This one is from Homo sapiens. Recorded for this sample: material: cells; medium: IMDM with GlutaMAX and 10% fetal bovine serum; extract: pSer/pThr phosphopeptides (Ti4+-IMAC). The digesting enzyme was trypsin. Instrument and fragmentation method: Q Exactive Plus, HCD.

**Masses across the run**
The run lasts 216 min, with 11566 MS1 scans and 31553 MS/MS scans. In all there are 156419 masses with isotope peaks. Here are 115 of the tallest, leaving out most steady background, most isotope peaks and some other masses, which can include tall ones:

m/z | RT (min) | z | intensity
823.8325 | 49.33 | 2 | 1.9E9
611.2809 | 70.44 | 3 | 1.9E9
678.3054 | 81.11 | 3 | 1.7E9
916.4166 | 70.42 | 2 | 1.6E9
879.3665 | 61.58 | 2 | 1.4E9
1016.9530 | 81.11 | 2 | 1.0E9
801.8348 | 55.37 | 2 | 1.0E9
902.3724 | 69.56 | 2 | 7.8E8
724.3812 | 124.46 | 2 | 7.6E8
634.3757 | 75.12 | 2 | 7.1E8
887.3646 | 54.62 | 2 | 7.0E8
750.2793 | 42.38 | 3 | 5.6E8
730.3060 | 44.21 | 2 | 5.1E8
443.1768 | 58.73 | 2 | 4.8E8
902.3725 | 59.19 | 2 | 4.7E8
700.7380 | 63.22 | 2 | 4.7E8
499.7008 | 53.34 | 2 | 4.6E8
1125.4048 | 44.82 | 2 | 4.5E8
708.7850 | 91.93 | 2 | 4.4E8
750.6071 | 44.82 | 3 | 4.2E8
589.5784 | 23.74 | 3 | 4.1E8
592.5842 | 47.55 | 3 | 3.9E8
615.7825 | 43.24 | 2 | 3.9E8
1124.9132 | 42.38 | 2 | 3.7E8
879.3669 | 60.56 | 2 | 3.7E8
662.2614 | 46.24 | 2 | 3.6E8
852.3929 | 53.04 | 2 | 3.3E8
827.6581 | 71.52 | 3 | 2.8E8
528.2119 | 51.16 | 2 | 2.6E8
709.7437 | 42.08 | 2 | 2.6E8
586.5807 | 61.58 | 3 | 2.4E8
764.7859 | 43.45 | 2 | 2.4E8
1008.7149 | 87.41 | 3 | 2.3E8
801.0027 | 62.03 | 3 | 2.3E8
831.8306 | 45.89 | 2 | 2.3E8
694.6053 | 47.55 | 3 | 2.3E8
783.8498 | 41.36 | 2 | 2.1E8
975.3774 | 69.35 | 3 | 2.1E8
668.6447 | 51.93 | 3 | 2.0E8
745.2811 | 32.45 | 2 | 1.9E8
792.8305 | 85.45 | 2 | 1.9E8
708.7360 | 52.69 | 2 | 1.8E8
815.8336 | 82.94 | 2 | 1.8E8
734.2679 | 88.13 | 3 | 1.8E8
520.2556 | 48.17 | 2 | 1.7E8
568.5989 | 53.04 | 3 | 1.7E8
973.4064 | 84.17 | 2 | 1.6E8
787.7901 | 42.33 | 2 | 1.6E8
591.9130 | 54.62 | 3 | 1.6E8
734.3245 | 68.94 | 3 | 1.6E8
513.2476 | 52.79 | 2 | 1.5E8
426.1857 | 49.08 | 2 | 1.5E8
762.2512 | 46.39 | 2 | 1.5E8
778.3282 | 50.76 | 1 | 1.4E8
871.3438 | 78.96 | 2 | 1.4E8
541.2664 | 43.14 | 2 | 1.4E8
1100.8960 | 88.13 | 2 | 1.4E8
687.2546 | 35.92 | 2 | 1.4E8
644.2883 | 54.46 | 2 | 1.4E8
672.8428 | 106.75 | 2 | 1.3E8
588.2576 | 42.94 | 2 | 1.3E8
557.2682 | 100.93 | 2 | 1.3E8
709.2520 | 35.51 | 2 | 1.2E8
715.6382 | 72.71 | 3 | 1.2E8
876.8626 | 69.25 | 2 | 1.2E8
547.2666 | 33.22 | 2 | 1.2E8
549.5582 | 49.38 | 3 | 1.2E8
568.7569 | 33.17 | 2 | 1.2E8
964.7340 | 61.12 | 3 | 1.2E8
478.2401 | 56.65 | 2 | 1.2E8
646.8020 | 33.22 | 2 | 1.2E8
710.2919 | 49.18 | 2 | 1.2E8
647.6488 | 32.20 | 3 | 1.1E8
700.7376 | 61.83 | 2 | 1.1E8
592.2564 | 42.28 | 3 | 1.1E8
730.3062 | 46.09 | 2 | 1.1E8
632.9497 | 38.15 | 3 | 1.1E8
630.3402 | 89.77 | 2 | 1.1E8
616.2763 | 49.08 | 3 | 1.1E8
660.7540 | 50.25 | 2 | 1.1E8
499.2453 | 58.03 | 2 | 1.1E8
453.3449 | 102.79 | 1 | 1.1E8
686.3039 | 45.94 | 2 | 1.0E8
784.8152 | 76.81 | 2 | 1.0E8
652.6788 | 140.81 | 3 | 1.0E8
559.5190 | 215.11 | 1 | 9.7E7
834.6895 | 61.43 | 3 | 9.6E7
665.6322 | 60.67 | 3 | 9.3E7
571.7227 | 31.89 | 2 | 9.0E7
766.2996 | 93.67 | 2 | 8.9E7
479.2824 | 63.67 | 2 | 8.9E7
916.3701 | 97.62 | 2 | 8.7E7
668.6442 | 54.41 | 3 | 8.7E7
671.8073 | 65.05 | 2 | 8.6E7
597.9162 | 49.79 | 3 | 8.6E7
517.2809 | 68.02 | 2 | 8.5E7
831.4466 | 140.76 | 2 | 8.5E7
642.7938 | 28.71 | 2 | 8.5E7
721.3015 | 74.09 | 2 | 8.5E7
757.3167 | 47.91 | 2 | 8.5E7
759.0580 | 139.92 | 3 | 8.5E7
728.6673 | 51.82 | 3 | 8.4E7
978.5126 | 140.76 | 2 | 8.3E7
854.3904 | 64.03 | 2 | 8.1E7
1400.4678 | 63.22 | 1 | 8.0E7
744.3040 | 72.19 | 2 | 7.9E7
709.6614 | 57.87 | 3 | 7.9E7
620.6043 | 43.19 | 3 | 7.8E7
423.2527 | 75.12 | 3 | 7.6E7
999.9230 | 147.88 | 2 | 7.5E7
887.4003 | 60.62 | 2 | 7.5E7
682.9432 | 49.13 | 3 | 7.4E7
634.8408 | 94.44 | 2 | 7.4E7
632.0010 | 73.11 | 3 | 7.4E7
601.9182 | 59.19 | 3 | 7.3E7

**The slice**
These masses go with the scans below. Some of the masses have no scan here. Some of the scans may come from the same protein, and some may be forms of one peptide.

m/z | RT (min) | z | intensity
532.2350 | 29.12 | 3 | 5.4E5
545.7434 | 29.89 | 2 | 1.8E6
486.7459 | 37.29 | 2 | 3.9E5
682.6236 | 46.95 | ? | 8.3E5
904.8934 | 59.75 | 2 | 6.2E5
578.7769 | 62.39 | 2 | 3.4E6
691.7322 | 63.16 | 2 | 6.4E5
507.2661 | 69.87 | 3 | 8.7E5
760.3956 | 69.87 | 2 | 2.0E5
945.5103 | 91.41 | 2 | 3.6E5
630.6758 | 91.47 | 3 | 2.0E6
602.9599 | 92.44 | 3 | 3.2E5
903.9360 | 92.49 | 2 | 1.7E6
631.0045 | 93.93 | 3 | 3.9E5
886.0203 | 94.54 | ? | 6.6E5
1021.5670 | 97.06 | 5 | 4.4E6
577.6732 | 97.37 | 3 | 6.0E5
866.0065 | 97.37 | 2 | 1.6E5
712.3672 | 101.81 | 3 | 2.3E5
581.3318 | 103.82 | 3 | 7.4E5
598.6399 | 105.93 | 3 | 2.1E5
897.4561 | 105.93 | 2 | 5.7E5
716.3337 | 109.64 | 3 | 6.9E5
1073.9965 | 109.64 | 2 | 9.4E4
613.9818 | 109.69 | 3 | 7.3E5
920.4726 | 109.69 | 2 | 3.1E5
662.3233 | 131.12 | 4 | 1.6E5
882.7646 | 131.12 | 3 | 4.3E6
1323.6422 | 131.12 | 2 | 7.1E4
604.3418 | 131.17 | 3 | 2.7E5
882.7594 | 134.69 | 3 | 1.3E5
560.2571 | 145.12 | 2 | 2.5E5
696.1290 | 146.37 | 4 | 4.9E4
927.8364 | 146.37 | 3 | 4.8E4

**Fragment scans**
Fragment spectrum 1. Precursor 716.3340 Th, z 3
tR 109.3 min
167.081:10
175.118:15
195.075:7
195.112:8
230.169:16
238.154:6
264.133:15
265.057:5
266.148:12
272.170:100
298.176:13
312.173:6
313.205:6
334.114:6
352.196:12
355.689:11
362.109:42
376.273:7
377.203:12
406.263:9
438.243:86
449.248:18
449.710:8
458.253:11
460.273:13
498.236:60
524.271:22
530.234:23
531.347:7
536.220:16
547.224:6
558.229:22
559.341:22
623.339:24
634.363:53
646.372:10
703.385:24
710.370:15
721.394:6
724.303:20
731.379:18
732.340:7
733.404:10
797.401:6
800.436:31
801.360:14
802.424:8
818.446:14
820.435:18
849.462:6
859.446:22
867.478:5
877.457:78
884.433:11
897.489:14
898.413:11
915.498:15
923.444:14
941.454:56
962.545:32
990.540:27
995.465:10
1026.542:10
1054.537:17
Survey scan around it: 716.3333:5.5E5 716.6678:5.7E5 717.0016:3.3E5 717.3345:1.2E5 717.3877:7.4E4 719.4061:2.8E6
Candidate peptides:
- (tmt)-M(ox)FVSSSGLPPS(ph)PVPS(ph)PR	almost certain, 99%
Source protein: Isoform 3 of PABIR family member 2 (PABIR2, Q7Z309-3) (or a close relative)
Ion assignments: 175.118 = y1 +R, 272.170 = y2 +P, 536.220 = y4 +PS(ph), 732.340 = y6 +PV, 547.224 = y9++ +PPS(ph), 377.203 = b1 +(tmt)-M(ox), 524.271 = b2 +F, 623.339 = b3 +V, 710.370 = b4 +S, 797.401 = b5 +S, 884.433 = b6 +S, 941.454 = b7 +G, 1054.537 = b8 +L, 438.243 = y4-H3PO4, 634.363 = y6-H3PO4, 801.360 = y7-H3PO4, 898.413 = y8-H3PO4, 449.710 = y8-H3PO4++, 995.465 = y9-H3PO4, 498.236 = y9-H3PO4++, 460.273 = b2-CH4SO, 559.341 = b3-CH4SO, 646.372 = b4-CH4SO, 733.404 = b5-CH4SO, 820.435 = b6-CH4SO, 877.457 = b7-CH4SO, 923.444 = b7-H2O, 990.540 = b8-CH4SO, 1026.542 = a8, 195.112 = int. PP, 265.057 = int. PS(ph), 362.109 = int. PPS(ph), 558.229 = int. PPS(ph)PV, 230.169 = whole tag

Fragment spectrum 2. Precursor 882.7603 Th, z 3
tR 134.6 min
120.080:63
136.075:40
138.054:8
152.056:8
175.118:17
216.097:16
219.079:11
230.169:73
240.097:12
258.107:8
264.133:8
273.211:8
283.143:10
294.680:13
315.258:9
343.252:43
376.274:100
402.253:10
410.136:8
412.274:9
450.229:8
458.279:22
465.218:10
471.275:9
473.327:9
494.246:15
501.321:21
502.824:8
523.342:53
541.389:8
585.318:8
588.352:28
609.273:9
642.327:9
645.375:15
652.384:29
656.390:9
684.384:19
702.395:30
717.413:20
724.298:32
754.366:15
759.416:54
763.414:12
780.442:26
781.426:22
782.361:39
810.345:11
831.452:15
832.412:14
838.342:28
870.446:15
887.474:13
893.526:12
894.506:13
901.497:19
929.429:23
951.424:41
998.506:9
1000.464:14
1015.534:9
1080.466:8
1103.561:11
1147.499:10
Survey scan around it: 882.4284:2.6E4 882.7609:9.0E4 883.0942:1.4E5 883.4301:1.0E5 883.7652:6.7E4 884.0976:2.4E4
Candidate peptides:
- (tmt)-IDC(triox)DNLEQYFIQQGGGPDK(tmt)	highly likely, 90%
Source protein: ATP-dependent RNA helicase DDX1 (DDX1, Q92499)
Ion assignments: 376.274 = y1 +K(tmt), 588.352 = y3 +PD, 294.680 = y3++, 645.375 = y4 +G, 702.395 = y5 +G, 759.416 = y6 +G, 887.474 = y7 +Q, 1015.534 = y8 +Q, 343.252 = b1 +(tmt)-I, 458.279 = b2 +D, 609.273 = b3 +C(triox), 724.298 = b4 +D, 838.342 = b5 +N, 951.424 = b6 +L, 1080.466 = b7 +E, 684.384 = y5-H2O, 870.446 = y7-NH3, 998.506 = y8-NH3, 315.258 = a1, 810.345 = a5, 240.097 = int. EQ-H2O, 258.107 = int. EQ, 120.080 = immonium F, 136.075 = immonium Y, 230.169 = whole tag

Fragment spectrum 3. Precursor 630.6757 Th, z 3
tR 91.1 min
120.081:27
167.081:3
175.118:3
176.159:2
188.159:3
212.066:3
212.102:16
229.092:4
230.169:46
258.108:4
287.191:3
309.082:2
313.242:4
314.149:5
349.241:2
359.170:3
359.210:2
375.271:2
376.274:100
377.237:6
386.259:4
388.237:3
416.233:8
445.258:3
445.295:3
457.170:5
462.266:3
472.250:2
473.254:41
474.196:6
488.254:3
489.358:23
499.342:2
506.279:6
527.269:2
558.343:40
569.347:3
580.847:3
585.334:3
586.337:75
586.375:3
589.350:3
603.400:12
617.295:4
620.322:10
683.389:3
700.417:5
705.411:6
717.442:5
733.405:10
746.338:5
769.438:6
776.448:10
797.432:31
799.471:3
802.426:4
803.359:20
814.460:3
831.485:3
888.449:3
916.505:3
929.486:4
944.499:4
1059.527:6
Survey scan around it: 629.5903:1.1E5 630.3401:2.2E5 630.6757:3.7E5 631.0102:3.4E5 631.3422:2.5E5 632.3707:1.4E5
Candidate peptides:
- (tmt)-GEGLPNFDNNNIK(tmt)	almost certain, 99%
Source protein: DnaJ homolog subfamily B member 11 (DNAJB11, Q9UBS4)
Ion assignments: 376.274 = y1 +K(tmt), 489.358 = y2 +I, 603.400 = y3 +N, 717.442 = y4 +N, 831.485 = y5 +N, 287.191 = b1 +(tmt)-G, 416.233 = b2 +E, 473.254 = b3 +G, 586.337 = b4 +L, 683.389 = b5 +P, 797.432 = b6 +N, 944.499 = b7 +F, 1059.527 = b8 +D, 586.375 = y3-NH3, 700.417 = y4-NH3, 814.460 = y5-NH3, 929.486 = y6-NH3, 388.237 = a2, 445.258 = a3, 558.343 = a4, 769.438 = a6, 916.505 = a7, 212.102 = int. PN, 229.092 = int. NN, 359.170 = int. PNF, 472.250 = int. LPNF, 474.196 = int. PNFD, 120.081 = immonium F, 230.169 = whole tag

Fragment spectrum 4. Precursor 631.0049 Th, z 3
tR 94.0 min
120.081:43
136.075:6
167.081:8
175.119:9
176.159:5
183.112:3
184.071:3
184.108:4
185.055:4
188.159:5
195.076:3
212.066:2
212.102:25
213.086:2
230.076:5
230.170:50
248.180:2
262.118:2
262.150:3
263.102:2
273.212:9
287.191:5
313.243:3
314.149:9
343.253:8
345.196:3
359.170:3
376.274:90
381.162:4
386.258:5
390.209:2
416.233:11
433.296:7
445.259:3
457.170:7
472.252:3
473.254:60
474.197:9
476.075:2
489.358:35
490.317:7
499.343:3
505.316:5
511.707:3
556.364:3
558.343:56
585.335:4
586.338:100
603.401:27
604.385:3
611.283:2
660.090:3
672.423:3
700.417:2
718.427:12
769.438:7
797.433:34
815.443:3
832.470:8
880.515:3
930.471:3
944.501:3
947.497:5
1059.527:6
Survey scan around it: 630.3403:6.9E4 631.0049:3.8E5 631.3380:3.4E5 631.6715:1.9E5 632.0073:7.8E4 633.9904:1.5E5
Compared with scan 3, the neutral mass is about 0.99 Da heavier. Recurring here: scan 3's b3, b4, b6, b7, b8, y1, y2 and y3. Shifted by that mass: that scan's y4 to 718.427, y5 to 832.470.
Candidate peptides:
- (tmt)-GEGLPNFDNN(deam)NIK(tmt)	more likely than not, 65%
- (tmt)-GEGLPNFDNNN(deam)IK(tmt)	less likely, 30%
These differ only in where the modification sits.
Source protein: DnaJ homolog subfamily B member 11 (DNAJB11, Q9UBS4)
Ion assignments for the first candidate: 376.274 = y1 +K(tmt), 489.358 = y2 +I, 603.401 = y3 +N, 718.427 = y4 +N(deam), 832.470 = y5 +N, 947.497 = y6 +D, 287.191 = b1 +(tmt)-G, 416.233 = b2 +E, 473.254 = b3 +G, 586.338 = b4 +L, 797.433 = b6 +PN, 944.501 = b7 +F, 1059.527 = b8 +D, 700.417 = y4-H2O, 815.443 = y5-NH3, 930.471 = y6-NH3, 445.259 = a3, 558.343 = a4, 769.438 = a6, 184.108 = int. PN-CO, 212.102 = int. PN, 230.076 = int. DN, 262.118 = int. NF, 263.102 = int. FD, 359.170 = int. PNF, 472.252 = int. LPNF, 474.197 = int. PNFD, 120.081 = immonium F, 230.170 = whole tag

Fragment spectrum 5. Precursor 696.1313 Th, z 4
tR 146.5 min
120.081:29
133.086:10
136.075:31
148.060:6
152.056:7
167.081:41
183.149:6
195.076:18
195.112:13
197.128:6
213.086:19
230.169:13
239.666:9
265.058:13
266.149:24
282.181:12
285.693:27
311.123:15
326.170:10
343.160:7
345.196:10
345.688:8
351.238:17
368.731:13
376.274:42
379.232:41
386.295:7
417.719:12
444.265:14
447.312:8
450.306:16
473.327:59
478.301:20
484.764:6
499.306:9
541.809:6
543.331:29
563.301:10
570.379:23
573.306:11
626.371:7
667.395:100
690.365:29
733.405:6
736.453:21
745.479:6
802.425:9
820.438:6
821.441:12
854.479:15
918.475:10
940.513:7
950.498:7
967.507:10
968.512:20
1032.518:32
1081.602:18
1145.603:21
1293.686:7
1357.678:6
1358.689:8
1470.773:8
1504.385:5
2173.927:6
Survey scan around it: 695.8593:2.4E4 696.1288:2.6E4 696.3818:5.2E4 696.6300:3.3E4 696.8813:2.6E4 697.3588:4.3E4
Candidate peptides:
- (tmt)-DVVM(ox)LDNLPDLPPALVPS(ph)PPK(tmt)	almost certain, 99%
Source protein: RNA polymerase II-associated protein 1 (RPAP1, Q9BWH6)
Ion assignments: 376.274 = y1 +K(tmt), 473.327 = y2 +P, 570.379 = y3 +P, 285.693 = y3++, 417.719 = y5++ +PS(ph), 345.196 = b1 +(tmt)-D, 444.265 = b2 +V, 543.331 = b3 +V, 690.365 = b4 +M(ox), 918.475 = b6 +LD, 1032.518 = b7 +N, 1145.603 = b8 +L, 1357.678 = b10 +PD, 1470.773 = b11 +L, 736.453 = y5-H3PO4, 368.731 = y5-H3PO4++, 626.371 = b4-CH4SO, 854.479 = b6-CH4SO, 1081.602 = b8-CH4SO, 1293.686 = b10-CH4SO, 266.149 = int. PPA, 282.181 = int. PAL, 326.170 = int. LPD, 343.160 = int. LDN, 379.232 = int. LPPA, 478.301 = int. PPALV, 230.169 = whole tag, 1358.689 = b10 isotope

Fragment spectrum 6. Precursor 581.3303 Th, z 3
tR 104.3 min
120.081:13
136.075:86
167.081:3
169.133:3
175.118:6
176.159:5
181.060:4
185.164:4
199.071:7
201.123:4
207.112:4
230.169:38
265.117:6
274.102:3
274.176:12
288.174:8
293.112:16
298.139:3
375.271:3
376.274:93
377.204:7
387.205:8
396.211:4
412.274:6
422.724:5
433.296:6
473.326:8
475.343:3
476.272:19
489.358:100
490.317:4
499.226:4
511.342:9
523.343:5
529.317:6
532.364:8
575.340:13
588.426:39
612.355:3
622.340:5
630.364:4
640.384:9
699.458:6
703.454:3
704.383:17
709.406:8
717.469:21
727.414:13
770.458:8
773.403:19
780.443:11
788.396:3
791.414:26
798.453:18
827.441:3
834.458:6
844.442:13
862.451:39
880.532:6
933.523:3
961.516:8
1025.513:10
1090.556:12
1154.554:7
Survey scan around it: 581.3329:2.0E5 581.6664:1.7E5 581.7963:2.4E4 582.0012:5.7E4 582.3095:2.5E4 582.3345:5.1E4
Candidate peptides:
- (tmt)-M(ox)VVESAYEVIK(tmt)	almost certain, 99%
Source protein: L-lactate dehydrogenase B chain (LDHB, P07195)
Ion assignments: 376.274 = y1 +K(tmt), 489.358 = y2 +I, 588.426 = y3 +V, 717.469 = y4 +E, 880.532 = y5 +Y, 377.204 = b1 +(tmt)-M(ox), 476.272 = b2 +V, 575.340 = b3 +V, 704.383 = b4 +E, 791.414 = b5 +S, 862.451 = b6 +A, 1025.513 = b7 +Y, 1154.554 = b8 +E, 699.458 = y4-H2O, 412.274 = b2-CH4SO, 511.342 = b3-CH4SO, 640.384 = b4-CH4SO, 727.414 = b5-CH4SO, 773.403 = b5-H2O, 798.453 = b6-CH4SO, 844.442 = b6-H2O, 961.516 = b7-CH4SO, 1090.556 = b8-CH4SO, 834.458 = a6, 265.117 = int. YE-CO, 293.112 = int. YE, 136.075 = immonium Y, 230.169 = whole tag

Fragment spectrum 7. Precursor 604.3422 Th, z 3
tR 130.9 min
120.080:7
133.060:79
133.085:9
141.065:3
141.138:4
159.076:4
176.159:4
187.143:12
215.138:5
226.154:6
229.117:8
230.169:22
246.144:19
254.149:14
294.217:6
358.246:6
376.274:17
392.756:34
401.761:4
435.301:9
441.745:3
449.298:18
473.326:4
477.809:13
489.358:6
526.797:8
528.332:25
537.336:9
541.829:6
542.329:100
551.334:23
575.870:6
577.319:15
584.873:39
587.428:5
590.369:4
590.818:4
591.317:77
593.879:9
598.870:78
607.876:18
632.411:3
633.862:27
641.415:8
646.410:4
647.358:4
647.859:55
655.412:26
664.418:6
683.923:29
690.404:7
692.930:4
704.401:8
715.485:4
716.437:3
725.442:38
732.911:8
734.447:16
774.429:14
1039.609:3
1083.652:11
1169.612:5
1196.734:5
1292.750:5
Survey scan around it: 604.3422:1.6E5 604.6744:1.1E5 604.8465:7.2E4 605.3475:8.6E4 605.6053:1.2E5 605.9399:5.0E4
Candidate peptides:
- (tmt)-K(tmt)QS(ph)LGELIGTLN	almost certain, 99%
Source protein: Triosephosphate isomerase (TPI1, P60174)
Ion assignments: 133.060 = y1 +N, 246.144 = y2 +L, 587.428 = b1 +(tmt)-K(tmt), 294.217 = b1++, 715.485 = b2 +Q, 358.246 = b2++, 441.745 = b3++ +S(ph), 526.797 = b5++ +LG, 591.317 = b6++ +E, 647.859 = b7++ +L, 704.401 = b8++ +I, 732.911 = b9++ +G, 229.117 = y2-NH3, 392.756 = b3-H3PO4++, 449.298 = b4-H3PO4++, 477.809 = b5-H3PO4++, 1083.652 = b6-H3PO4, 542.329 = b6-H3PO4++, 1196.734 = b7-H3PO4, 598.870 = b7-H3PO4++, 655.412 = b8-H3PO4++, 683.923 = b9-H3PO4++, 734.447 = b10-H3PO4++, 774.429 = b10-H2O++, 141.065 = int. GT-H2O, 159.076 = int. GT, 187.143 = int. TL-CO, 215.138 = int. TL, 230.169 = whole tag

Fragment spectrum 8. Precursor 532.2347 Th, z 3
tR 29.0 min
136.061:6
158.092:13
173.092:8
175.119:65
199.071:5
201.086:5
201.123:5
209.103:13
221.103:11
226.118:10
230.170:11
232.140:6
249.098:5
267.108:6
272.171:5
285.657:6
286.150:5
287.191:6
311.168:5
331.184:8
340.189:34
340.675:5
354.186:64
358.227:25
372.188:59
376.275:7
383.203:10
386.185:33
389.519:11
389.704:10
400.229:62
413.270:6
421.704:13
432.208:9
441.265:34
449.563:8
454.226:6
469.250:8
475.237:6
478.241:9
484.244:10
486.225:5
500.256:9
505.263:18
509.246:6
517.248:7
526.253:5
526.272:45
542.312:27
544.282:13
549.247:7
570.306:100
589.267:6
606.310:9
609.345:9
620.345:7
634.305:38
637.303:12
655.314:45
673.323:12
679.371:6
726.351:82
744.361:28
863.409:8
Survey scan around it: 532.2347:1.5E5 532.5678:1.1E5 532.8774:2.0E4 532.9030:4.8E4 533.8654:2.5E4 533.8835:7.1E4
Candidate peptides:
- (tmt)-GAM(ox)EHAEGS(ph)PQR	almost certain, 99%
Source protein: Isoform 5 of Zinc finger protein 74 (ZNF74, Q16587-5)
Ion assignments: 175.119 = y1 +R, 400.229 = y3 +PQ, 287.191 = b1 +(tmt)-G, 358.227 = b2 +A, 505.263 = b3 +M(ox), 634.305 = b4 +E, 386.185 = b5++ +H, 421.704 = b6++ +A, 486.225 = b7++ +E, 158.092 = y1-NH3, 286.150 = y2-NH3, 383.203 = y3-NH3, 469.250 = y4-H3PO4, 526.272 = y5-H3PO4, 655.314 = y6-H3PO4, 726.351 = y7-H3PO4, 863.409 = y8-H3PO4, 432.208 = y8-H3PO4++, 441.265 = b3-CH4SO, 570.306 = b4-CH4SO, 549.247 = b9-H3PO4++, 606.310 = a4, 173.092 = int. AE-CO, 201.086 = int. AE, 209.103 = int. HA, 226.118 = int. PQ, 249.098 = int. EH-H2O, 267.108 = int. EH, 230.170 = whole tag

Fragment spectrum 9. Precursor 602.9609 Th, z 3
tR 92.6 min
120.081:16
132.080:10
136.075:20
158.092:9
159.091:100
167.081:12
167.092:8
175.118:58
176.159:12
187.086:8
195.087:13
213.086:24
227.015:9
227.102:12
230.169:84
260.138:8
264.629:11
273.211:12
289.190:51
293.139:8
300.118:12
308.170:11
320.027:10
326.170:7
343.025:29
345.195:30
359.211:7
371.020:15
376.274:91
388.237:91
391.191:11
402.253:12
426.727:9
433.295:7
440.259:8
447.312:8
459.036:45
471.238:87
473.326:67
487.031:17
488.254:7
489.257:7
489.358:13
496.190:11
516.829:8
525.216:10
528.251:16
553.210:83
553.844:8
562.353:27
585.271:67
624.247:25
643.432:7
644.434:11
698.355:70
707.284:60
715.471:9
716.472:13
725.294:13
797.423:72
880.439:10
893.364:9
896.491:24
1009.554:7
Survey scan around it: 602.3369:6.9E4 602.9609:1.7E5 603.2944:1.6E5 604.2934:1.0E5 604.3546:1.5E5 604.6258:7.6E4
Candidate peptides:
- (tmt)-DC(triox)GATWVVLGHSER	highly likely, 90%
Source protein: Triosephosphate isomerase (TPI1, P60174)
Ion assignments: 175.118 = y1 +R, 391.191 = y3 +SE, 528.251 = y4 +H, 264.629 = y4++, 585.271 = y5 +G, 293.139 = y5++, 698.355 = y6 +L, 797.423 = y7 +V, 896.491 = y8 +V, 345.195 = b1 +(tmt)-D, 496.190 = b2 +C(triox), 553.210 = b3 +G, 624.247 = b4 +A, 725.294 = b5 +T, 158.092 = y1-NH3, 707.284 = b5-H2O, 893.364 = b6-H2O, 525.216 = a3, 167.092 = int. GH-CO, 195.087 = int. GH, 308.170 = int. LGH, 159.091 = immonium W, 230.169 = whole tag

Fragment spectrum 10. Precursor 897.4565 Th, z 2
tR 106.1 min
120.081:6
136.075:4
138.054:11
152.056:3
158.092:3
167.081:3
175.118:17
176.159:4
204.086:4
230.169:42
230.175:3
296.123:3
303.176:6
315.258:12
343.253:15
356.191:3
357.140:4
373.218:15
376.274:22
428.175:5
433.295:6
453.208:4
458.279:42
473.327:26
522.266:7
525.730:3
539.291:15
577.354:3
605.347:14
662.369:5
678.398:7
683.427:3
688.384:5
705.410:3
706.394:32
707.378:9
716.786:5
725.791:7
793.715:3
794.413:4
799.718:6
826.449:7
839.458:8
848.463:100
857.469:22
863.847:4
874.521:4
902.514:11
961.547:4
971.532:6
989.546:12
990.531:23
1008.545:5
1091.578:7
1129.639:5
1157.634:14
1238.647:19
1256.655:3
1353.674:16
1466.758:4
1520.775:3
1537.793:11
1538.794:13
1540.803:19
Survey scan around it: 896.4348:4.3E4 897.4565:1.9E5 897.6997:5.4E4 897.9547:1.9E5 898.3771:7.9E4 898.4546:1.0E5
Candidate peptides:
- (tmt)-IDFTPVSPAPS(ph)PTR	almost certain, 99%
Source protein: Isoform 3 of PABIR family member 2 (PABIR2, Q7Z309-3) (or a close relative)
Ion assignments: 175.118 = y1 +R, 373.218 = y3 +PT, 343.253 = b1 +(tmt)-I, 458.279 = b2 +D, 605.347 = b3 +F, 706.394 = b4 +T, 902.514 = b6 +PV, 989.546 = b7 +S, 1157.634 = b9 +PA, 158.092 = y1-NH3, 356.191 = y3-NH3, 539.291 = y5-H3PO4, 707.378 = y7-H3PO4, 794.413 = y8-H3PO4, 990.531 = y10-H3PO4, 1091.578 = y11-H3PO4, 1238.647 = y12-H3PO4, 1353.674 = y13-H3PO4, 688.384 = b4-H2O, 971.532 = b7-H2O, 315.258 = a1, 577.354 = a3, 678.398 = a4, 874.521 = a6, 961.547 = a7, 1129.639 = a9, 848.463 = prec-H3PO4++, 120.081 = immonium F, 230.169 = whole tag

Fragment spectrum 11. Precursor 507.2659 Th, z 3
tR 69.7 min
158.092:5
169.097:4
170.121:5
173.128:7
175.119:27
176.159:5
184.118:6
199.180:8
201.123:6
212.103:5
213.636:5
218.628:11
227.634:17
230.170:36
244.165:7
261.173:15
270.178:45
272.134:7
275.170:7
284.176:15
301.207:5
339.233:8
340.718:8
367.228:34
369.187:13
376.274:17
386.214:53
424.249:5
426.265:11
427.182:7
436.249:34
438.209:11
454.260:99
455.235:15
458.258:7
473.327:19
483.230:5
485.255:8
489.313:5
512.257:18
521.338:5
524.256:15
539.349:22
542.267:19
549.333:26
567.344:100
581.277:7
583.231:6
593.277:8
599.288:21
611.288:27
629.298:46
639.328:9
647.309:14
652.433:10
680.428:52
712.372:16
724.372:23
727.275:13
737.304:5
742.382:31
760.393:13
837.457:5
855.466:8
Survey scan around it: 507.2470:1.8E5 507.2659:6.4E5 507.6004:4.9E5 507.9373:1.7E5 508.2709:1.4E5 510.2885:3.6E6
Candidate peptides:
- (tmt)-HSLLLSSS(ph)PNR	highly likely, 95%
Source protein: Isoform 3 of PABIR family member 2 (PABIR2, Q7Z309-3) (or a close relative)
Ion assignments: 175.119 = y1 +R, 386.214 = y3 +PN, 727.275 = y6 +SSS(ph), 367.228 = b1 +(tmt)-H, 184.118 = b1++, 454.260 = b2 +S, 227.634 = b2++, 567.344 = b3 +L, 284.176 = b3++, 680.428 = b4 +L, 340.718 = b4++, 158.092 = y1-NH3, 272.134 = y2-NH3, 369.187 = y3-NH3, 455.235 = y4-H3PO4, 542.267 = y5-H3PO4, 629.298 = y6-H3PO4, 742.382 = y7-H3PO4, 855.466 = y8-H3PO4, 436.249 = b2-H2O, 218.628 = b2-H2O++, 549.333 = b3-H2O, 275.170 = b3-H2O++, 339.233 = a1, 426.265 = a2, 539.349 = a3, 652.433 = a4, 760.393 = prec++, 173.128 = int. SL-CO, 201.123 = int. SL, 212.103 = int. PN, 230.170 = whole tag

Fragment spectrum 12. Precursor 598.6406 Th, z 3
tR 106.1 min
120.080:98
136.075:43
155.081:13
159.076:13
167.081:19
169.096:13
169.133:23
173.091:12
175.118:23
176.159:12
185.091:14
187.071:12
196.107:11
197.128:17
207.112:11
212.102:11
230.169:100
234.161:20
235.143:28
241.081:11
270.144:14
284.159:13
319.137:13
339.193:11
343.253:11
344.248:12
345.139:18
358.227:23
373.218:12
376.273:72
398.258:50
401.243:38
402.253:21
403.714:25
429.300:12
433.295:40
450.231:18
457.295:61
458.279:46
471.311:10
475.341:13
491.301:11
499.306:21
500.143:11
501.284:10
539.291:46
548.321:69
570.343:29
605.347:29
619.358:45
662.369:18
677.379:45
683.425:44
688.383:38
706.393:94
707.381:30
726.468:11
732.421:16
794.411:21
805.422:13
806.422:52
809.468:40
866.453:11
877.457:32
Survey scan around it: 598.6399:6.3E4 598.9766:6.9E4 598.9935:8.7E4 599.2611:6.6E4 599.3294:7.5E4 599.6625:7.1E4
The same neutral mass as scan 10, in a different charge state and at about the same time. Shared peaks include scan 10's b1, b2, b3, b4, y1 and y3.
Candidate peptides:
- (tmt)-IDFTPVSPAPS(ph)PTR	almost certain, 98%
Source protein: Isoform 3 of PABIR family member 2 (PABIR2, Q7Z309-3) (or a close relative)
Ion assignments: 175.118 = y1 +R, 373.218 = y3 +PT, 319.137 = y5++ +PS(ph), 343.253 = b1 +(tmt)-I, 458.279 = b2 +D, 605.347 = b3 +F, 706.393 = b4 +T, 539.291 = y5-H3PO4, 707.381 = y7-H3PO4, 794.411 = y8-H3PO4, 688.383 = b4-H2O, 284.159 = int. PVS, 120.080 = immonium F, 230.169 = whole tag
Likely co-fragmented peptide: (tmt)-TAFQEALDAAGDK(tmt)/3 at m/z 598.99, with 376.273 = y1, 402.253 = b2, 491.301 = y2, 548.321 = y3, 619.358 = y4, 677.379 = b4, 805.422 = y6, 806.422 = b5, 877.457 = b6

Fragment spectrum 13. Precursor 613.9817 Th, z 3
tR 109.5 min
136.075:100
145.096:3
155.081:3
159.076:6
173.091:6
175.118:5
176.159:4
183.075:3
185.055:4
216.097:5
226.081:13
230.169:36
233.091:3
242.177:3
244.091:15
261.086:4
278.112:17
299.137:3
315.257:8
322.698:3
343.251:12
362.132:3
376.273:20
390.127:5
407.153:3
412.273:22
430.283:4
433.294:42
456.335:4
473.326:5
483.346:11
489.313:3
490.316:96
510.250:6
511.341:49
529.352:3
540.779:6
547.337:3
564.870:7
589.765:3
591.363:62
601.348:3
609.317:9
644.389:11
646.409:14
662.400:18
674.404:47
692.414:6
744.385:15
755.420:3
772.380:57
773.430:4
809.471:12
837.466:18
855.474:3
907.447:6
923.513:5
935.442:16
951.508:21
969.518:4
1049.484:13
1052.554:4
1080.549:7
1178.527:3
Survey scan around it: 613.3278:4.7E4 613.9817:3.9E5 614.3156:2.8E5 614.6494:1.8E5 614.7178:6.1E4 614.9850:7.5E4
Candidate peptides:
- (tmt)-IS(ph)VYYNEATGGK(tmt)	almost certain, 99%
Source protein: Tubulin beta chain (TUBB, P07437)
Ion assignments: 376.273 = y1 +K(tmt), 433.294 = y2 +G, 490.316 = y3 +G, 591.363 = y4 +T, 662.400 = y5 +A, 343.251 = b1 +(tmt)-I, 510.250 = b2 +S(ph), 609.317 = b3 +V, 772.380 = b4 +Y, 935.442 = b5 +Y, 1049.484 = b6 +N, 1178.527 = b7 +E, 644.389 = y5-H2O, 322.698 = y5-H2O++, 773.430 = y6-H2O, 412.273 = b2-H3PO4, 511.341 = b3-H3PO4, 674.404 = b4-H3PO4, 837.466 = b5-H3PO4, 951.508 = b6-H3PO4, 1080.549 = b7-H3PO4, 315.257 = a1, 744.385 = a4, 907.447 = a5, 145.096 = int. AT-CO, 155.081 = int. AT-H2O, 159.076 = int. TG, 173.091 = int. AT, 216.097 = int. TGG, 226.081 = int. NE-H2O, 244.091 = int. NE, 278.112 = int. YN, 407.153 = int. YNE, 136.075 = immonium Y, 230.169 = whole tag

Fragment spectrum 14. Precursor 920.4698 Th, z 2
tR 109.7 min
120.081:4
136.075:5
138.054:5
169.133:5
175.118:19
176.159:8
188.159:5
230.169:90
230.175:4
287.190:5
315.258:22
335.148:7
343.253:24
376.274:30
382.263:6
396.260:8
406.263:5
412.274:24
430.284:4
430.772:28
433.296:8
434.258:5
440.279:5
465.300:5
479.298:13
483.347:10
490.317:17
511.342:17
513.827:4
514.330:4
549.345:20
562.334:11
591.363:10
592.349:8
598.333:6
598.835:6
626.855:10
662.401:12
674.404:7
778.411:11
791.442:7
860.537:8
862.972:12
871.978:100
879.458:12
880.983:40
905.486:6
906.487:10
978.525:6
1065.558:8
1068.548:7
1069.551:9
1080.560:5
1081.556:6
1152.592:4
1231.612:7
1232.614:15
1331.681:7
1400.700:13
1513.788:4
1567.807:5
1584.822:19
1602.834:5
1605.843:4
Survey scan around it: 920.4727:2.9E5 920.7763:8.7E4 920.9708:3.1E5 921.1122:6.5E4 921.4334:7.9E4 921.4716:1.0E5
The same neutral mass as scan 13, at another charge and at about the same time. Recurring here: scan 13's b1, y1, y2, y3, y4 and y5.
Candidate peptides:
- (tmt)-IS(ph)VYYNEATGGK(tmt)	almost certain, 99%
Source protein: Tubulin beta chain (TUBB, P07437)
Ion assignments: 376.274 = y1 +K(tmt), 433.296 = y2 +G, 490.317 = y3 +G, 591.363 = y4 +T, 662.401 = y5 +A, 791.442 = y6 +E, 905.486 = y7 +N, 1068.548 = y8 +Y, 1231.612 = y9 +Y, 343.253 = b1 +(tmt)-I, 412.274 = b2-H3PO4, 511.342 = b3-H3PO4, 674.404 = b4-H3PO4, 1080.560 = b7-H3PO4, 315.258 = a1, 136.075 = immonium Y, 230.169 = whole tag

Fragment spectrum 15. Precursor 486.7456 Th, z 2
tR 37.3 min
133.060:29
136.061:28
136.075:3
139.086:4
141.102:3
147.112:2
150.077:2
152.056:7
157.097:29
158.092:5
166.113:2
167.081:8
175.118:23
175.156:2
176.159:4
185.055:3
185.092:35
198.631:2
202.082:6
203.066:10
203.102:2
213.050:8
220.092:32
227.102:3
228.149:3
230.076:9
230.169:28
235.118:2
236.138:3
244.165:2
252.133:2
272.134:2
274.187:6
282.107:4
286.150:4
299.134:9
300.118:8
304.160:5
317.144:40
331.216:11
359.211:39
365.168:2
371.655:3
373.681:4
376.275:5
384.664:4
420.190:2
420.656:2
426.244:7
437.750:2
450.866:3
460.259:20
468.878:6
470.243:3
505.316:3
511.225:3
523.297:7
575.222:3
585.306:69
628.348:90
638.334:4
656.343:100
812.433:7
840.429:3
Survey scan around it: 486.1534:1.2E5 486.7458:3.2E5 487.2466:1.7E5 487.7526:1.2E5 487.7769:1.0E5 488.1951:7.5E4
Candidate peptides:
- (tmt)-EEPAPSN	highly likely, 95%
Source protein: Cell cycle and apoptosis regulator protein 2 (CCAR2, Q8N163)
Ion assignments: 133.060 = y1 +N, 220.092 = y2 +S, 317.144 = y3 +P, 359.211 = b1 +(tmt)-E, 585.306 = b3 +EP, 656.343 = b4 +A, 840.429 = b6 +PS, 202.082 = y2-H2O, 203.066 = y2-NH3, 299.134 = y3-H2O, 300.118 = y3-NH3, 470.243 = b2-H2O, 638.334 = b4-H2O, 331.216 = a1, 460.259 = a2, 628.348 = a4, 812.433 = a6, 157.097 = int. PS-CO, 167.081 = int. PS-H2O, 185.092 = int. PS, 227.102 = int. EP, 230.169 = whole tag

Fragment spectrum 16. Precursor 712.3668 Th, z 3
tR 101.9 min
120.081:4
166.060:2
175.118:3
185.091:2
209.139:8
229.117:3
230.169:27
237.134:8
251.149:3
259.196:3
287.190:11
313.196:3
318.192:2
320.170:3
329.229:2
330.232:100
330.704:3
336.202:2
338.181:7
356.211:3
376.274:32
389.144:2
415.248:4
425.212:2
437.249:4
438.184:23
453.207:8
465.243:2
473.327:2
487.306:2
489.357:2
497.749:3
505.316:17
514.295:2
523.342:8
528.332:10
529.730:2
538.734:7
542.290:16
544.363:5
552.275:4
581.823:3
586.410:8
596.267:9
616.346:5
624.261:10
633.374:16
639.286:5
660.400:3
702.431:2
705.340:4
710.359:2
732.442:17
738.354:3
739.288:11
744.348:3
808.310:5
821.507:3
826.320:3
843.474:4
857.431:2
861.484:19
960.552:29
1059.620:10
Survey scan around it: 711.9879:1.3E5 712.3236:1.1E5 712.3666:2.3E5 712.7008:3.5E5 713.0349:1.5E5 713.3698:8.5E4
Candidate peptides:
- (tmt)-GC(triox)WDSIHVVEVQEK(tmt)	highly likely, 90%
Source protein: F-actin-capping protein subunit beta (CAPZB, P47756)
Ion assignments: 376.274 = y1 +K(tmt), 505.316 = y2 +E, 633.374 = y3 +Q, 732.442 = y4 +V, 861.484 = y5 +E, 960.552 = y6 +V, 1059.620 = y7 +V, 287.190 = b1 +(tmt)-G, 438.184 = b2 +C(triox), 624.261 = b3 +W, 739.288 = b4 +D, 826.320 = b5 +S, 538.734 = b7++ +IH, 487.306 = y2-H2O, 616.346 = y3-NH3, 843.474 = y5-H2O, 808.310 = b5-H2O, 529.730 = b7-H2O++, 259.196 = a1, 596.267 = a3, 209.139 = int. HV-CO, 229.117 = int. VE, 237.134 = int. HV, 251.149 = int. IH, 320.170 = int. SIH-H2O, 336.202 = int. HVV, 338.181 = int. SIH, 389.144 = int. WDS, 437.249 = int. SIHV, 453.207 = int. DSIH, 465.243 = int. HVVE, 230.169 = whole tag

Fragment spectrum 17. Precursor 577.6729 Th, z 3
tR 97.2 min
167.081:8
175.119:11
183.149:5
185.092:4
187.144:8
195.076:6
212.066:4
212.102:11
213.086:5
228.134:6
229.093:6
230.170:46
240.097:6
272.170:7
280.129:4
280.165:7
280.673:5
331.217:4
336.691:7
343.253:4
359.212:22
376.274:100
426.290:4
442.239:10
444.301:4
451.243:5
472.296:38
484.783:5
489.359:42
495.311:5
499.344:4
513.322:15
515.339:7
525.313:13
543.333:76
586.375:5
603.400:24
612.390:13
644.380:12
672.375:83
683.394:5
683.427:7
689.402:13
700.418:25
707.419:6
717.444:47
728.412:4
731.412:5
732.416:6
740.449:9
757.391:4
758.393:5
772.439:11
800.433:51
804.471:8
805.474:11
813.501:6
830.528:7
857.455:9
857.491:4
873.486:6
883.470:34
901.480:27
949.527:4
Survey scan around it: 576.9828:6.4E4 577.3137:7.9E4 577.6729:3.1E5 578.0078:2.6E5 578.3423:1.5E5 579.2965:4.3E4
Candidate peptides:
- (tmt)-ELAEQTLNNIK(tmt)	almost certain, 99%
Source protein: ATP-dependent RNA helicase DDX1 (DDX1, Q92499)
Ion assignments: 376.274 = y1 +K(tmt), 489.359 = y2 +I, 603.400 = y3 +N, 717.444 = y4 +N, 830.528 = y5 +L, 359.212 = b1 +(tmt)-E, 472.296 = b2 +L, 543.333 = b3 +A, 672.375 = b4 +E, 800.433 = b5 +Q, 901.480 = b6 +T, 586.375 = y3-NH3, 700.418 = y4-NH3, 813.501 = y5-NH3, 883.470 = b6-H2O, 331.217 = a1, 444.301 = a2, 515.339 = a3, 644.380 = a4, 772.439 = a5, 873.486 = a6, 228.134 = int. LN, 229.093 = int. NN, 230.170 = whole tag

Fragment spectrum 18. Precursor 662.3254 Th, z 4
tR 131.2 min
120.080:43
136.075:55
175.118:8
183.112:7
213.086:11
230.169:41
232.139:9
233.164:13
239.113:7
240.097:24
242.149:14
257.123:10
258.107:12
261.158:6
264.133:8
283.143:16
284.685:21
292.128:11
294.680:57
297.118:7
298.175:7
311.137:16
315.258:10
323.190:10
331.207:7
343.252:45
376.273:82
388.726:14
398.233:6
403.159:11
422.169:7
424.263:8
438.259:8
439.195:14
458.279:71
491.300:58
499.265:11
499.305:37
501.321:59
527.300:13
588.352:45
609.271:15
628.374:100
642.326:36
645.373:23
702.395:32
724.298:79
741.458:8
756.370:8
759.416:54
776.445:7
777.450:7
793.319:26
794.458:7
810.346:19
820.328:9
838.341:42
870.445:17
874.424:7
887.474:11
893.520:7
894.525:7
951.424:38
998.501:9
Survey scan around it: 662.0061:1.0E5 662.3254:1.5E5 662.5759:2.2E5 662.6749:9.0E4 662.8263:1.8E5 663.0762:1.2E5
The same neutral mass as scan 2, at another charge, but 3 min earlier. Recurring here: scan 2's b6, y1, y3, y3++, y4, y5, y6 and y7.
Candidate peptides:
- (tmt)-IDC(triox)DNLEQYFIQQGGGPDK(tmt)	highly likely, 90%
Source protein: ATP-dependent RNA helicase DDX1 (DDX1, Q92499)
Ion assignments: 376.273 = y1 +K(tmt), 491.300 = y2 +D, 588.352 = y3 +P, 294.680 = y3++, 645.373 = y4 +G, 323.190 = y4++, 702.395 = y5 +G, 759.416 = y6 +G, 887.474 = y7 +Q, 343.252 = b1 +(tmt)-I, 458.279 = b2 +D, 609.271 = b3 +C(triox), 724.298 = b4 +D, 838.341 = b5 +N, 951.424 = b6 +L, 870.445 = y7-NH3, 998.501 = y8-NH3, 499.265 = y8-H2O++, 820.328 = b5-H2O, 315.258 = a1, 810.346 = a5, 213.086 = int. PD, 233.164 = int. FI-CO, 240.097 = int. EQ-H2O, 242.149 = int. IQ, 257.123 = int. QQ, 258.107 = int. EQ, 261.158 = int. FI, 264.133 = int. QY-CO, 283.143 = int. YF-CO, 292.128 = int. QY, 311.137 = int. YF, 439.195 = int. QYF, 120.080 = immonium F, 136.075 = immonium Y, 230.169 = whole tag

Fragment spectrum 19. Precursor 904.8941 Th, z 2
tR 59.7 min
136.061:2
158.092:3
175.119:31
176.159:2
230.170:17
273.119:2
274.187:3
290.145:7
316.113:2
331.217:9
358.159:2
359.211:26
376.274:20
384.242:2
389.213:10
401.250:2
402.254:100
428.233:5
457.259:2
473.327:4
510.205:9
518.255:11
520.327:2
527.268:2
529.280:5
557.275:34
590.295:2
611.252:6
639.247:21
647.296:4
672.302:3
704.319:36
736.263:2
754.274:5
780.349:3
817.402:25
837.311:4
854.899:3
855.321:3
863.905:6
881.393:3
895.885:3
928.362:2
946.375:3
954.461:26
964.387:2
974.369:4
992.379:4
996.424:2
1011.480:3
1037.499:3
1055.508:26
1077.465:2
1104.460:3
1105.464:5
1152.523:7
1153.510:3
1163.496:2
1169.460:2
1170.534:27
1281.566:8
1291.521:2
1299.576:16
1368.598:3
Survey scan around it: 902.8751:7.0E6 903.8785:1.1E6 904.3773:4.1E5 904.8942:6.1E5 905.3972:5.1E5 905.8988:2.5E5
Candidate peptides:
- (tmt)-EC(triox)EDTHLGEEVDR	highly likely, 90%
Source protein: Nardilysin (NRDC, O43847)
Ion assignments: 175.119 = y1 +R, 290.145 = y2 +D, 389.213 = y3 +V, 518.255 = y4 +E, 647.296 = y5 +E, 704.319 = y6 +G, 817.402 = y7 +L, 954.461 = y8 +H, 1055.508 = y9 +T, 1170.534 = y10 +D, 1299.576 = y11 +E, 359.211 = b1 +(tmt)-E, 510.205 = b2 +C(triox), 639.247 = b3 +E, 754.274 = b4 +D, 855.321 = b5 +T, 992.379 = b6 +H, 1105.464 = b7 +L, 1291.521 = b9 +GE, 158.092 = y1-NH3, 273.119 = y2-NH3, 1037.499 = y9-H2O, 1152.523 = y10-H2O, 1153.510 = y10-NH3, 1281.566 = y11-H2O, 736.263 = b4-H2O, 837.311 = b5-H2O, 974.369 = b6-H2O, 331.217 = a1, 611.252 = a3, 964.387 = a6, 1077.465 = a7, 895.885 = prec-H2O++, 316.113 = int. GEE, 358.159 = int. EEV, 230.170 = whole tag

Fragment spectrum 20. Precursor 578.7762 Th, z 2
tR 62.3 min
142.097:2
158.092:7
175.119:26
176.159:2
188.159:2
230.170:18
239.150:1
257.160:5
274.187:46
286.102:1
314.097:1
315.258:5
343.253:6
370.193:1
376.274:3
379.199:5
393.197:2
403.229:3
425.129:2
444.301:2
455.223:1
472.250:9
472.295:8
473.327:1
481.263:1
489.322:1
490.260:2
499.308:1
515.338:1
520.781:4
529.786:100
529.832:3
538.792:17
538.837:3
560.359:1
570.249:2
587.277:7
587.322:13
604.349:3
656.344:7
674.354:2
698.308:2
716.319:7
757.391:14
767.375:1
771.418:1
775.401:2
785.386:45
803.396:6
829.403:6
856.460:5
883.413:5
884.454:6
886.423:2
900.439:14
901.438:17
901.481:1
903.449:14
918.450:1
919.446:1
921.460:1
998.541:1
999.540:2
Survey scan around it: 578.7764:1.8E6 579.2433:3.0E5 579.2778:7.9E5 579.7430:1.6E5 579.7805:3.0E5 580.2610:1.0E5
Candidate peptides:
- (tmt)-LEDS(ph)EVR	almost certain, 99%
Source protein: Cell cycle and apoptosis regulator protein 2 (CCAR2, Q8N163)
Ion assignments: 175.119 = y1 +R, 274.187 = y2 +V, 403.229 = y3 +E, 343.253 = b1 +(tmt)-L, 472.295 = b2 +E, 587.322 = b3 +D, 158.092 = y1-NH3, 257.160 = y2-NH3, 472.250 = y4-H3PO4, 587.277 = y5-H3PO4, 716.319 = y6-H3PO4, 656.344 = b4-H3PO4, 785.386 = b5-H3PO4, 884.454 = b6-H3PO4, 315.258 = a1, 444.301 = a2, 529.786 = prec-H3PO4++, 230.170 = whole tag

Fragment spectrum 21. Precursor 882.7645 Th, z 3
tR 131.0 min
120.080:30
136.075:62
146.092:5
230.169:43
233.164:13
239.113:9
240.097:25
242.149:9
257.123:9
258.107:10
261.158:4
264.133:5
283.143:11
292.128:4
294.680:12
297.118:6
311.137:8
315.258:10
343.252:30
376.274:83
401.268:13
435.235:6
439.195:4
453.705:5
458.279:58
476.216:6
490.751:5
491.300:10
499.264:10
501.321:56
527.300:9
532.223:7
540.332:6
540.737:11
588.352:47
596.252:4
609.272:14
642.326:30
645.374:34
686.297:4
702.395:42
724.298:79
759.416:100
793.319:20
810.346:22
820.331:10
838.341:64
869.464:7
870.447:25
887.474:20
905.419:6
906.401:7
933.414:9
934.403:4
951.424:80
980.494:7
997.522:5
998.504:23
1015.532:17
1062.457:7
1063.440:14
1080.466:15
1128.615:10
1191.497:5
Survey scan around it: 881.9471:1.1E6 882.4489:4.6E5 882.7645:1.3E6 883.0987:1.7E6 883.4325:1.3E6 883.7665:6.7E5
Same neutral mass as scan 18, at another charge and at about the same time. Shared peaks include scan 18's y1, y2, y3, y3++, y4, y5, y6 and y7.
Candidate peptides:
- (tmt)-IDC(triox)DNLEQYFIQQGGGPDK(tmt)	highly likely, 90%
Source protein: ATP-dependent RNA helicase DDX1 (DDX1, Q92499)
Ion assignments: 376.274 = y1 +K(tmt), 491.300 = y2 +D, 588.352 = y3 +P, 294.680 = y3++, 645.374 = y4 +G, 702.395 = y5 +G, 759.416 = y6 +G, 887.474 = y7 +Q, 1015.532 = y8 +Q, 1128.615 = y9 +I, 343.252 = b1 +(tmt)-I, 458.279 = b2 +D, 609.272 = b3 +C(triox), 724.298 = b4 +D, 838.341 = b5 +N, 951.424 = b6 +L, 1080.466 = b7 +E, 869.464 = y7-H2O, 870.447 = y7-NH3, 435.235 = y7-H2O++, 997.522 = y8-H2O, 998.504 = y8-NH3, 499.264 = y8-H2O++, 820.331 = b5-H2O, 933.414 = b6-H2O, 934.403 = b6-NH3, 1062.457 = b7-H2O, 1063.440 = b7-NH3, 1191.497 = b8-NH3, 315.258 = a1, 810.346 = a5, 233.164 = int. FI-CO, 240.097 = int. EQ-H2O, 242.149 = int. IQ, 257.123 = int. QQ, 258.107 = int. EQ, 261.158 = int. FI, 264.133 = int. QY-CO, 283.143 = int. YF-CO, 292.128 = int. QY, 311.137 = int. YF, 439.195 = int. QYF, 120.080 = immonium F, 136.075 = immonium Y, 230.169 = whole tag

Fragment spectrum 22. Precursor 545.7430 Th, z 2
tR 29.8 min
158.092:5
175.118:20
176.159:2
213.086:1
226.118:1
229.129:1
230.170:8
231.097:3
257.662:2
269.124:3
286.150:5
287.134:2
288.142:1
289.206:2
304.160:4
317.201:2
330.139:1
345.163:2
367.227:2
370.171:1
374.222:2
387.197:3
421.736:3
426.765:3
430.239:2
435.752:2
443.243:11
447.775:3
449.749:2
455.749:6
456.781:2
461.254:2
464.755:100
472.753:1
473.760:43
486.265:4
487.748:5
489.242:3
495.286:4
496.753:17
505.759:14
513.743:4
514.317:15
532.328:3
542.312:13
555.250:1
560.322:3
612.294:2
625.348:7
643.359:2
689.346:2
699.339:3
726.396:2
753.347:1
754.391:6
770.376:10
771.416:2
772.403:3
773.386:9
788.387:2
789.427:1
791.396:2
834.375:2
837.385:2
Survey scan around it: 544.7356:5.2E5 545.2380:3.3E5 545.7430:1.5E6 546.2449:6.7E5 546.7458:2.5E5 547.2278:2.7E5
Candidate peptides:
- (tmt)-SGS(ph)VM(ox)ER	almost certain, 99%
Source protein: Trafficking protein particle complex subunit 14 (TRAPPC14, Q8WVR3)
Ion assignments: 175.118 = y1 +R, 304.160 = y2 +E, 317.201 = b1 +(tmt)-S, 374.222 = b2 +G, 158.092 = y1-NH3, 286.150 = y2-H2O, 287.134 = y2-NH3, 387.197 = y3-CH4SO, 486.265 = y4-CH4SO, 443.243 = b3-H3PO4, 542.312 = b4-H3PO4, 689.346 = b5-H3PO4, 289.206 = a1, 496.753 = prec-H3PO4++, 513.743 = prec-CH4SO++, 230.170 = whole tag

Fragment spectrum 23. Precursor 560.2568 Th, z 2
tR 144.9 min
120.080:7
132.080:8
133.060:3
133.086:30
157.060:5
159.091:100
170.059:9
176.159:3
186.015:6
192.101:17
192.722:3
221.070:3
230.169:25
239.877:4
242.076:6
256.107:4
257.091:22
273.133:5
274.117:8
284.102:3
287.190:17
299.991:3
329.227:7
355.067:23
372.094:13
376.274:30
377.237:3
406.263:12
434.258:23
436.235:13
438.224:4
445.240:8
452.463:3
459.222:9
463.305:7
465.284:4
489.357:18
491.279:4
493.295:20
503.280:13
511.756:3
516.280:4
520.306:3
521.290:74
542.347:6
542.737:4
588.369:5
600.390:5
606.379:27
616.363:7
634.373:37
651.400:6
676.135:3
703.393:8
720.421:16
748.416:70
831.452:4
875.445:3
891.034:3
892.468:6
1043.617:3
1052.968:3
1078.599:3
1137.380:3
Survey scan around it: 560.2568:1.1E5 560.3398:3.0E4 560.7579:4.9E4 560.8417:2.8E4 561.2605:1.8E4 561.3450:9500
Candidate peptides:
- (tmt)-GFSLNWS(ph)	almost certain, 99%
Source protein: [F-actin]-monooxygenase MICAL3 (MICAL3, Q7RTP6)
Ion assignments: 186.015 = y1 +S(ph), 372.094 = y2 +W, 287.190 = b1 +(tmt)-G, 434.258 = b2 +F, 521.290 = b3 +S, 634.373 = b4 +L, 748.416 = b5 +N, 274.117 = y2-H3PO4, 503.280 = b3-H2O, 616.363 = b4-H2O, 406.263 = a2, 493.295 = a3, 606.379 = a4, 720.421 = a5, 120.080 = immonium F, 159.091 = immonium W, 230.169 = whole tag

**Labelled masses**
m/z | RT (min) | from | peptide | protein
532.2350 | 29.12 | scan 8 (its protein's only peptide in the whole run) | (tmt)-GAM(ox)EHAEGS(ph)PQR | ZNF74 (rests on one peptide)
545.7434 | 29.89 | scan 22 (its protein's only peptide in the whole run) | (tmt)-SGS(ph)VM(ox)ER | TRAPPC14 (rests on one peptide)
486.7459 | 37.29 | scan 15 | (tmt)-EEPAPSN | CCAR2
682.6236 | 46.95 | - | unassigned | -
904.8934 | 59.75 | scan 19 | (tmt)-EC(triox)EDTHLGEEVDR | NRDC
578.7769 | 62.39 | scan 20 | (tmt)-LEDS(ph)EVR | CCAR2
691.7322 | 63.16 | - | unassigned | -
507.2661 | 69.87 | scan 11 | (tmt)-HSLLLSSS(ph)PNR | PABIR2 (or a close relative)
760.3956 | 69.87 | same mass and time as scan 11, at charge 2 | (tmt)-HSLLLSSS(ph)PNR | PABIR2 (or a close relative)
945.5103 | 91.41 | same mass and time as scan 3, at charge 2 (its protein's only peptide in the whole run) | (tmt)-GEGLPNFDNNNIK(tmt) | DNAJB11 (rests on one peptide)
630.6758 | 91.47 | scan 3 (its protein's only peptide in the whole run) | (tmt)-GEGLPNFDNNNIK(tmt) | DNAJB11 (rests on one peptide)
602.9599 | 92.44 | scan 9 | (tmt)-DC(triox)GATWVVLGHSER | TPI1
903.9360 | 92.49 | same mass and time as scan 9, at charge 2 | (tmt)-DC(triox)GATWVVLGHSER | TPI1
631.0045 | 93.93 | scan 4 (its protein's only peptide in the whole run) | (tmt)-GEGLPNFDNN(deam)NIK(tmt) (site uncertain) | DNAJB11 (rests on one peptide)
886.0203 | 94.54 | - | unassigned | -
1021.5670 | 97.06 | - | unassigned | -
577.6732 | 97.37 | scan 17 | (tmt)-ELAEQTLNNIK(tmt) | DDX1
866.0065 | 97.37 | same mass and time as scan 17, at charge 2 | (tmt)-ELAEQTLNNIK(tmt) | DDX1
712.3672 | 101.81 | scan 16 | (tmt)-GC(triox)WDSIHVVEVQEK(tmt) | CAPZB
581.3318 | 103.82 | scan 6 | (tmt)-M(ox)VVESAYEVIK(tmt) | LDHB
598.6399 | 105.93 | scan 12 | (tmt)-IDFTPVSPAPS(ph)PTR | PABIR2 (or a close relative)
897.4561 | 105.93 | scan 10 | (tmt)-IDFTPVSPAPS(ph)PTR | PABIR2 (or a close relative)
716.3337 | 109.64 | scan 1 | (tmt)-M(ox)FVSSSGLPPS(ph)PVPS(ph)PR | PABIR2 (or a close relative)
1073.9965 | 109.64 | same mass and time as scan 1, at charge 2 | (tmt)-M(ox)FVSSSGLPPS(ph)PVPS(ph)PR | PABIR2 (or a close relative)
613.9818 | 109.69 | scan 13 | (tmt)-IS(ph)VYYNEATGGK(tmt) | TUBB
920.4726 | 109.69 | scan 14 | (tmt)-IS(ph)VYYNEATGGK(tmt) | TUBB
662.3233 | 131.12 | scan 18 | (tmt)-IDC(triox)DNLEQYFIQQGGGPDK(tmt) | DDX1
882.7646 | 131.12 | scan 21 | (tmt)-IDC(triox)DNLEQYFIQQGGGPDK(tmt) | DDX1
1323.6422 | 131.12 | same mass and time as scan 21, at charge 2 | (tmt)-IDC(triox)DNLEQYFIQQGGGPDK(tmt) | DDX1
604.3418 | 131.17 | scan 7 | (tmt)-K(tmt)QS(ph)LGELIGTLN | TPI1
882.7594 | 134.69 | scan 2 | (tmt)-IDC(triox)DNLEQYFIQQGGGPDK(tmt) | DDX1
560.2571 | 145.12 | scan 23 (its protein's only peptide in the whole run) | (tmt)-GFSLNWS(ph) | MICAL3 (rests on one peptide)
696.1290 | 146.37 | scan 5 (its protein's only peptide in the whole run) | (tmt)-DVVM(ox)LDNLPDLPPALVPS(ph)PPK(tmt) | RPAP1 (rests on one peptide)
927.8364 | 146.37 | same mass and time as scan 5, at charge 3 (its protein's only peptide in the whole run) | (tmt)-DVVM(ox)LDNLPDLPPALVPS(ph)PPK(tmt) | RPAP1 (rests on one peptide)

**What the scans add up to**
- Scans 1, 10, 11 and 12: 3 peptides of Isoform 3 of PABIR family member 2 (PABIR2, Q7Z309-3). These scans cover residues 57-67, 128-141 and 146-162 of its 266 residues. Each could also come from a close relative.
- Scans 2, 17, 18 and 21: 2 peptides of ATP-dependent RNA helicase DDX1 (DDX1, Q92499). These scans cover residues 297-307 and 517-535 of its 740 residues.
- Scans 7 and 9: 2 peptides of Triosephosphate isomerase (TPI1, P60174). These scans cover residues 19-30 and 86-99 of its 249 residues.
- Scans 15 and 20: 2 peptides of Cell cycle and apoptosis regulator protein 2 (CCAR2, Q8N163). These scans cover residues 668-674 and 917-923 of its 923 residues.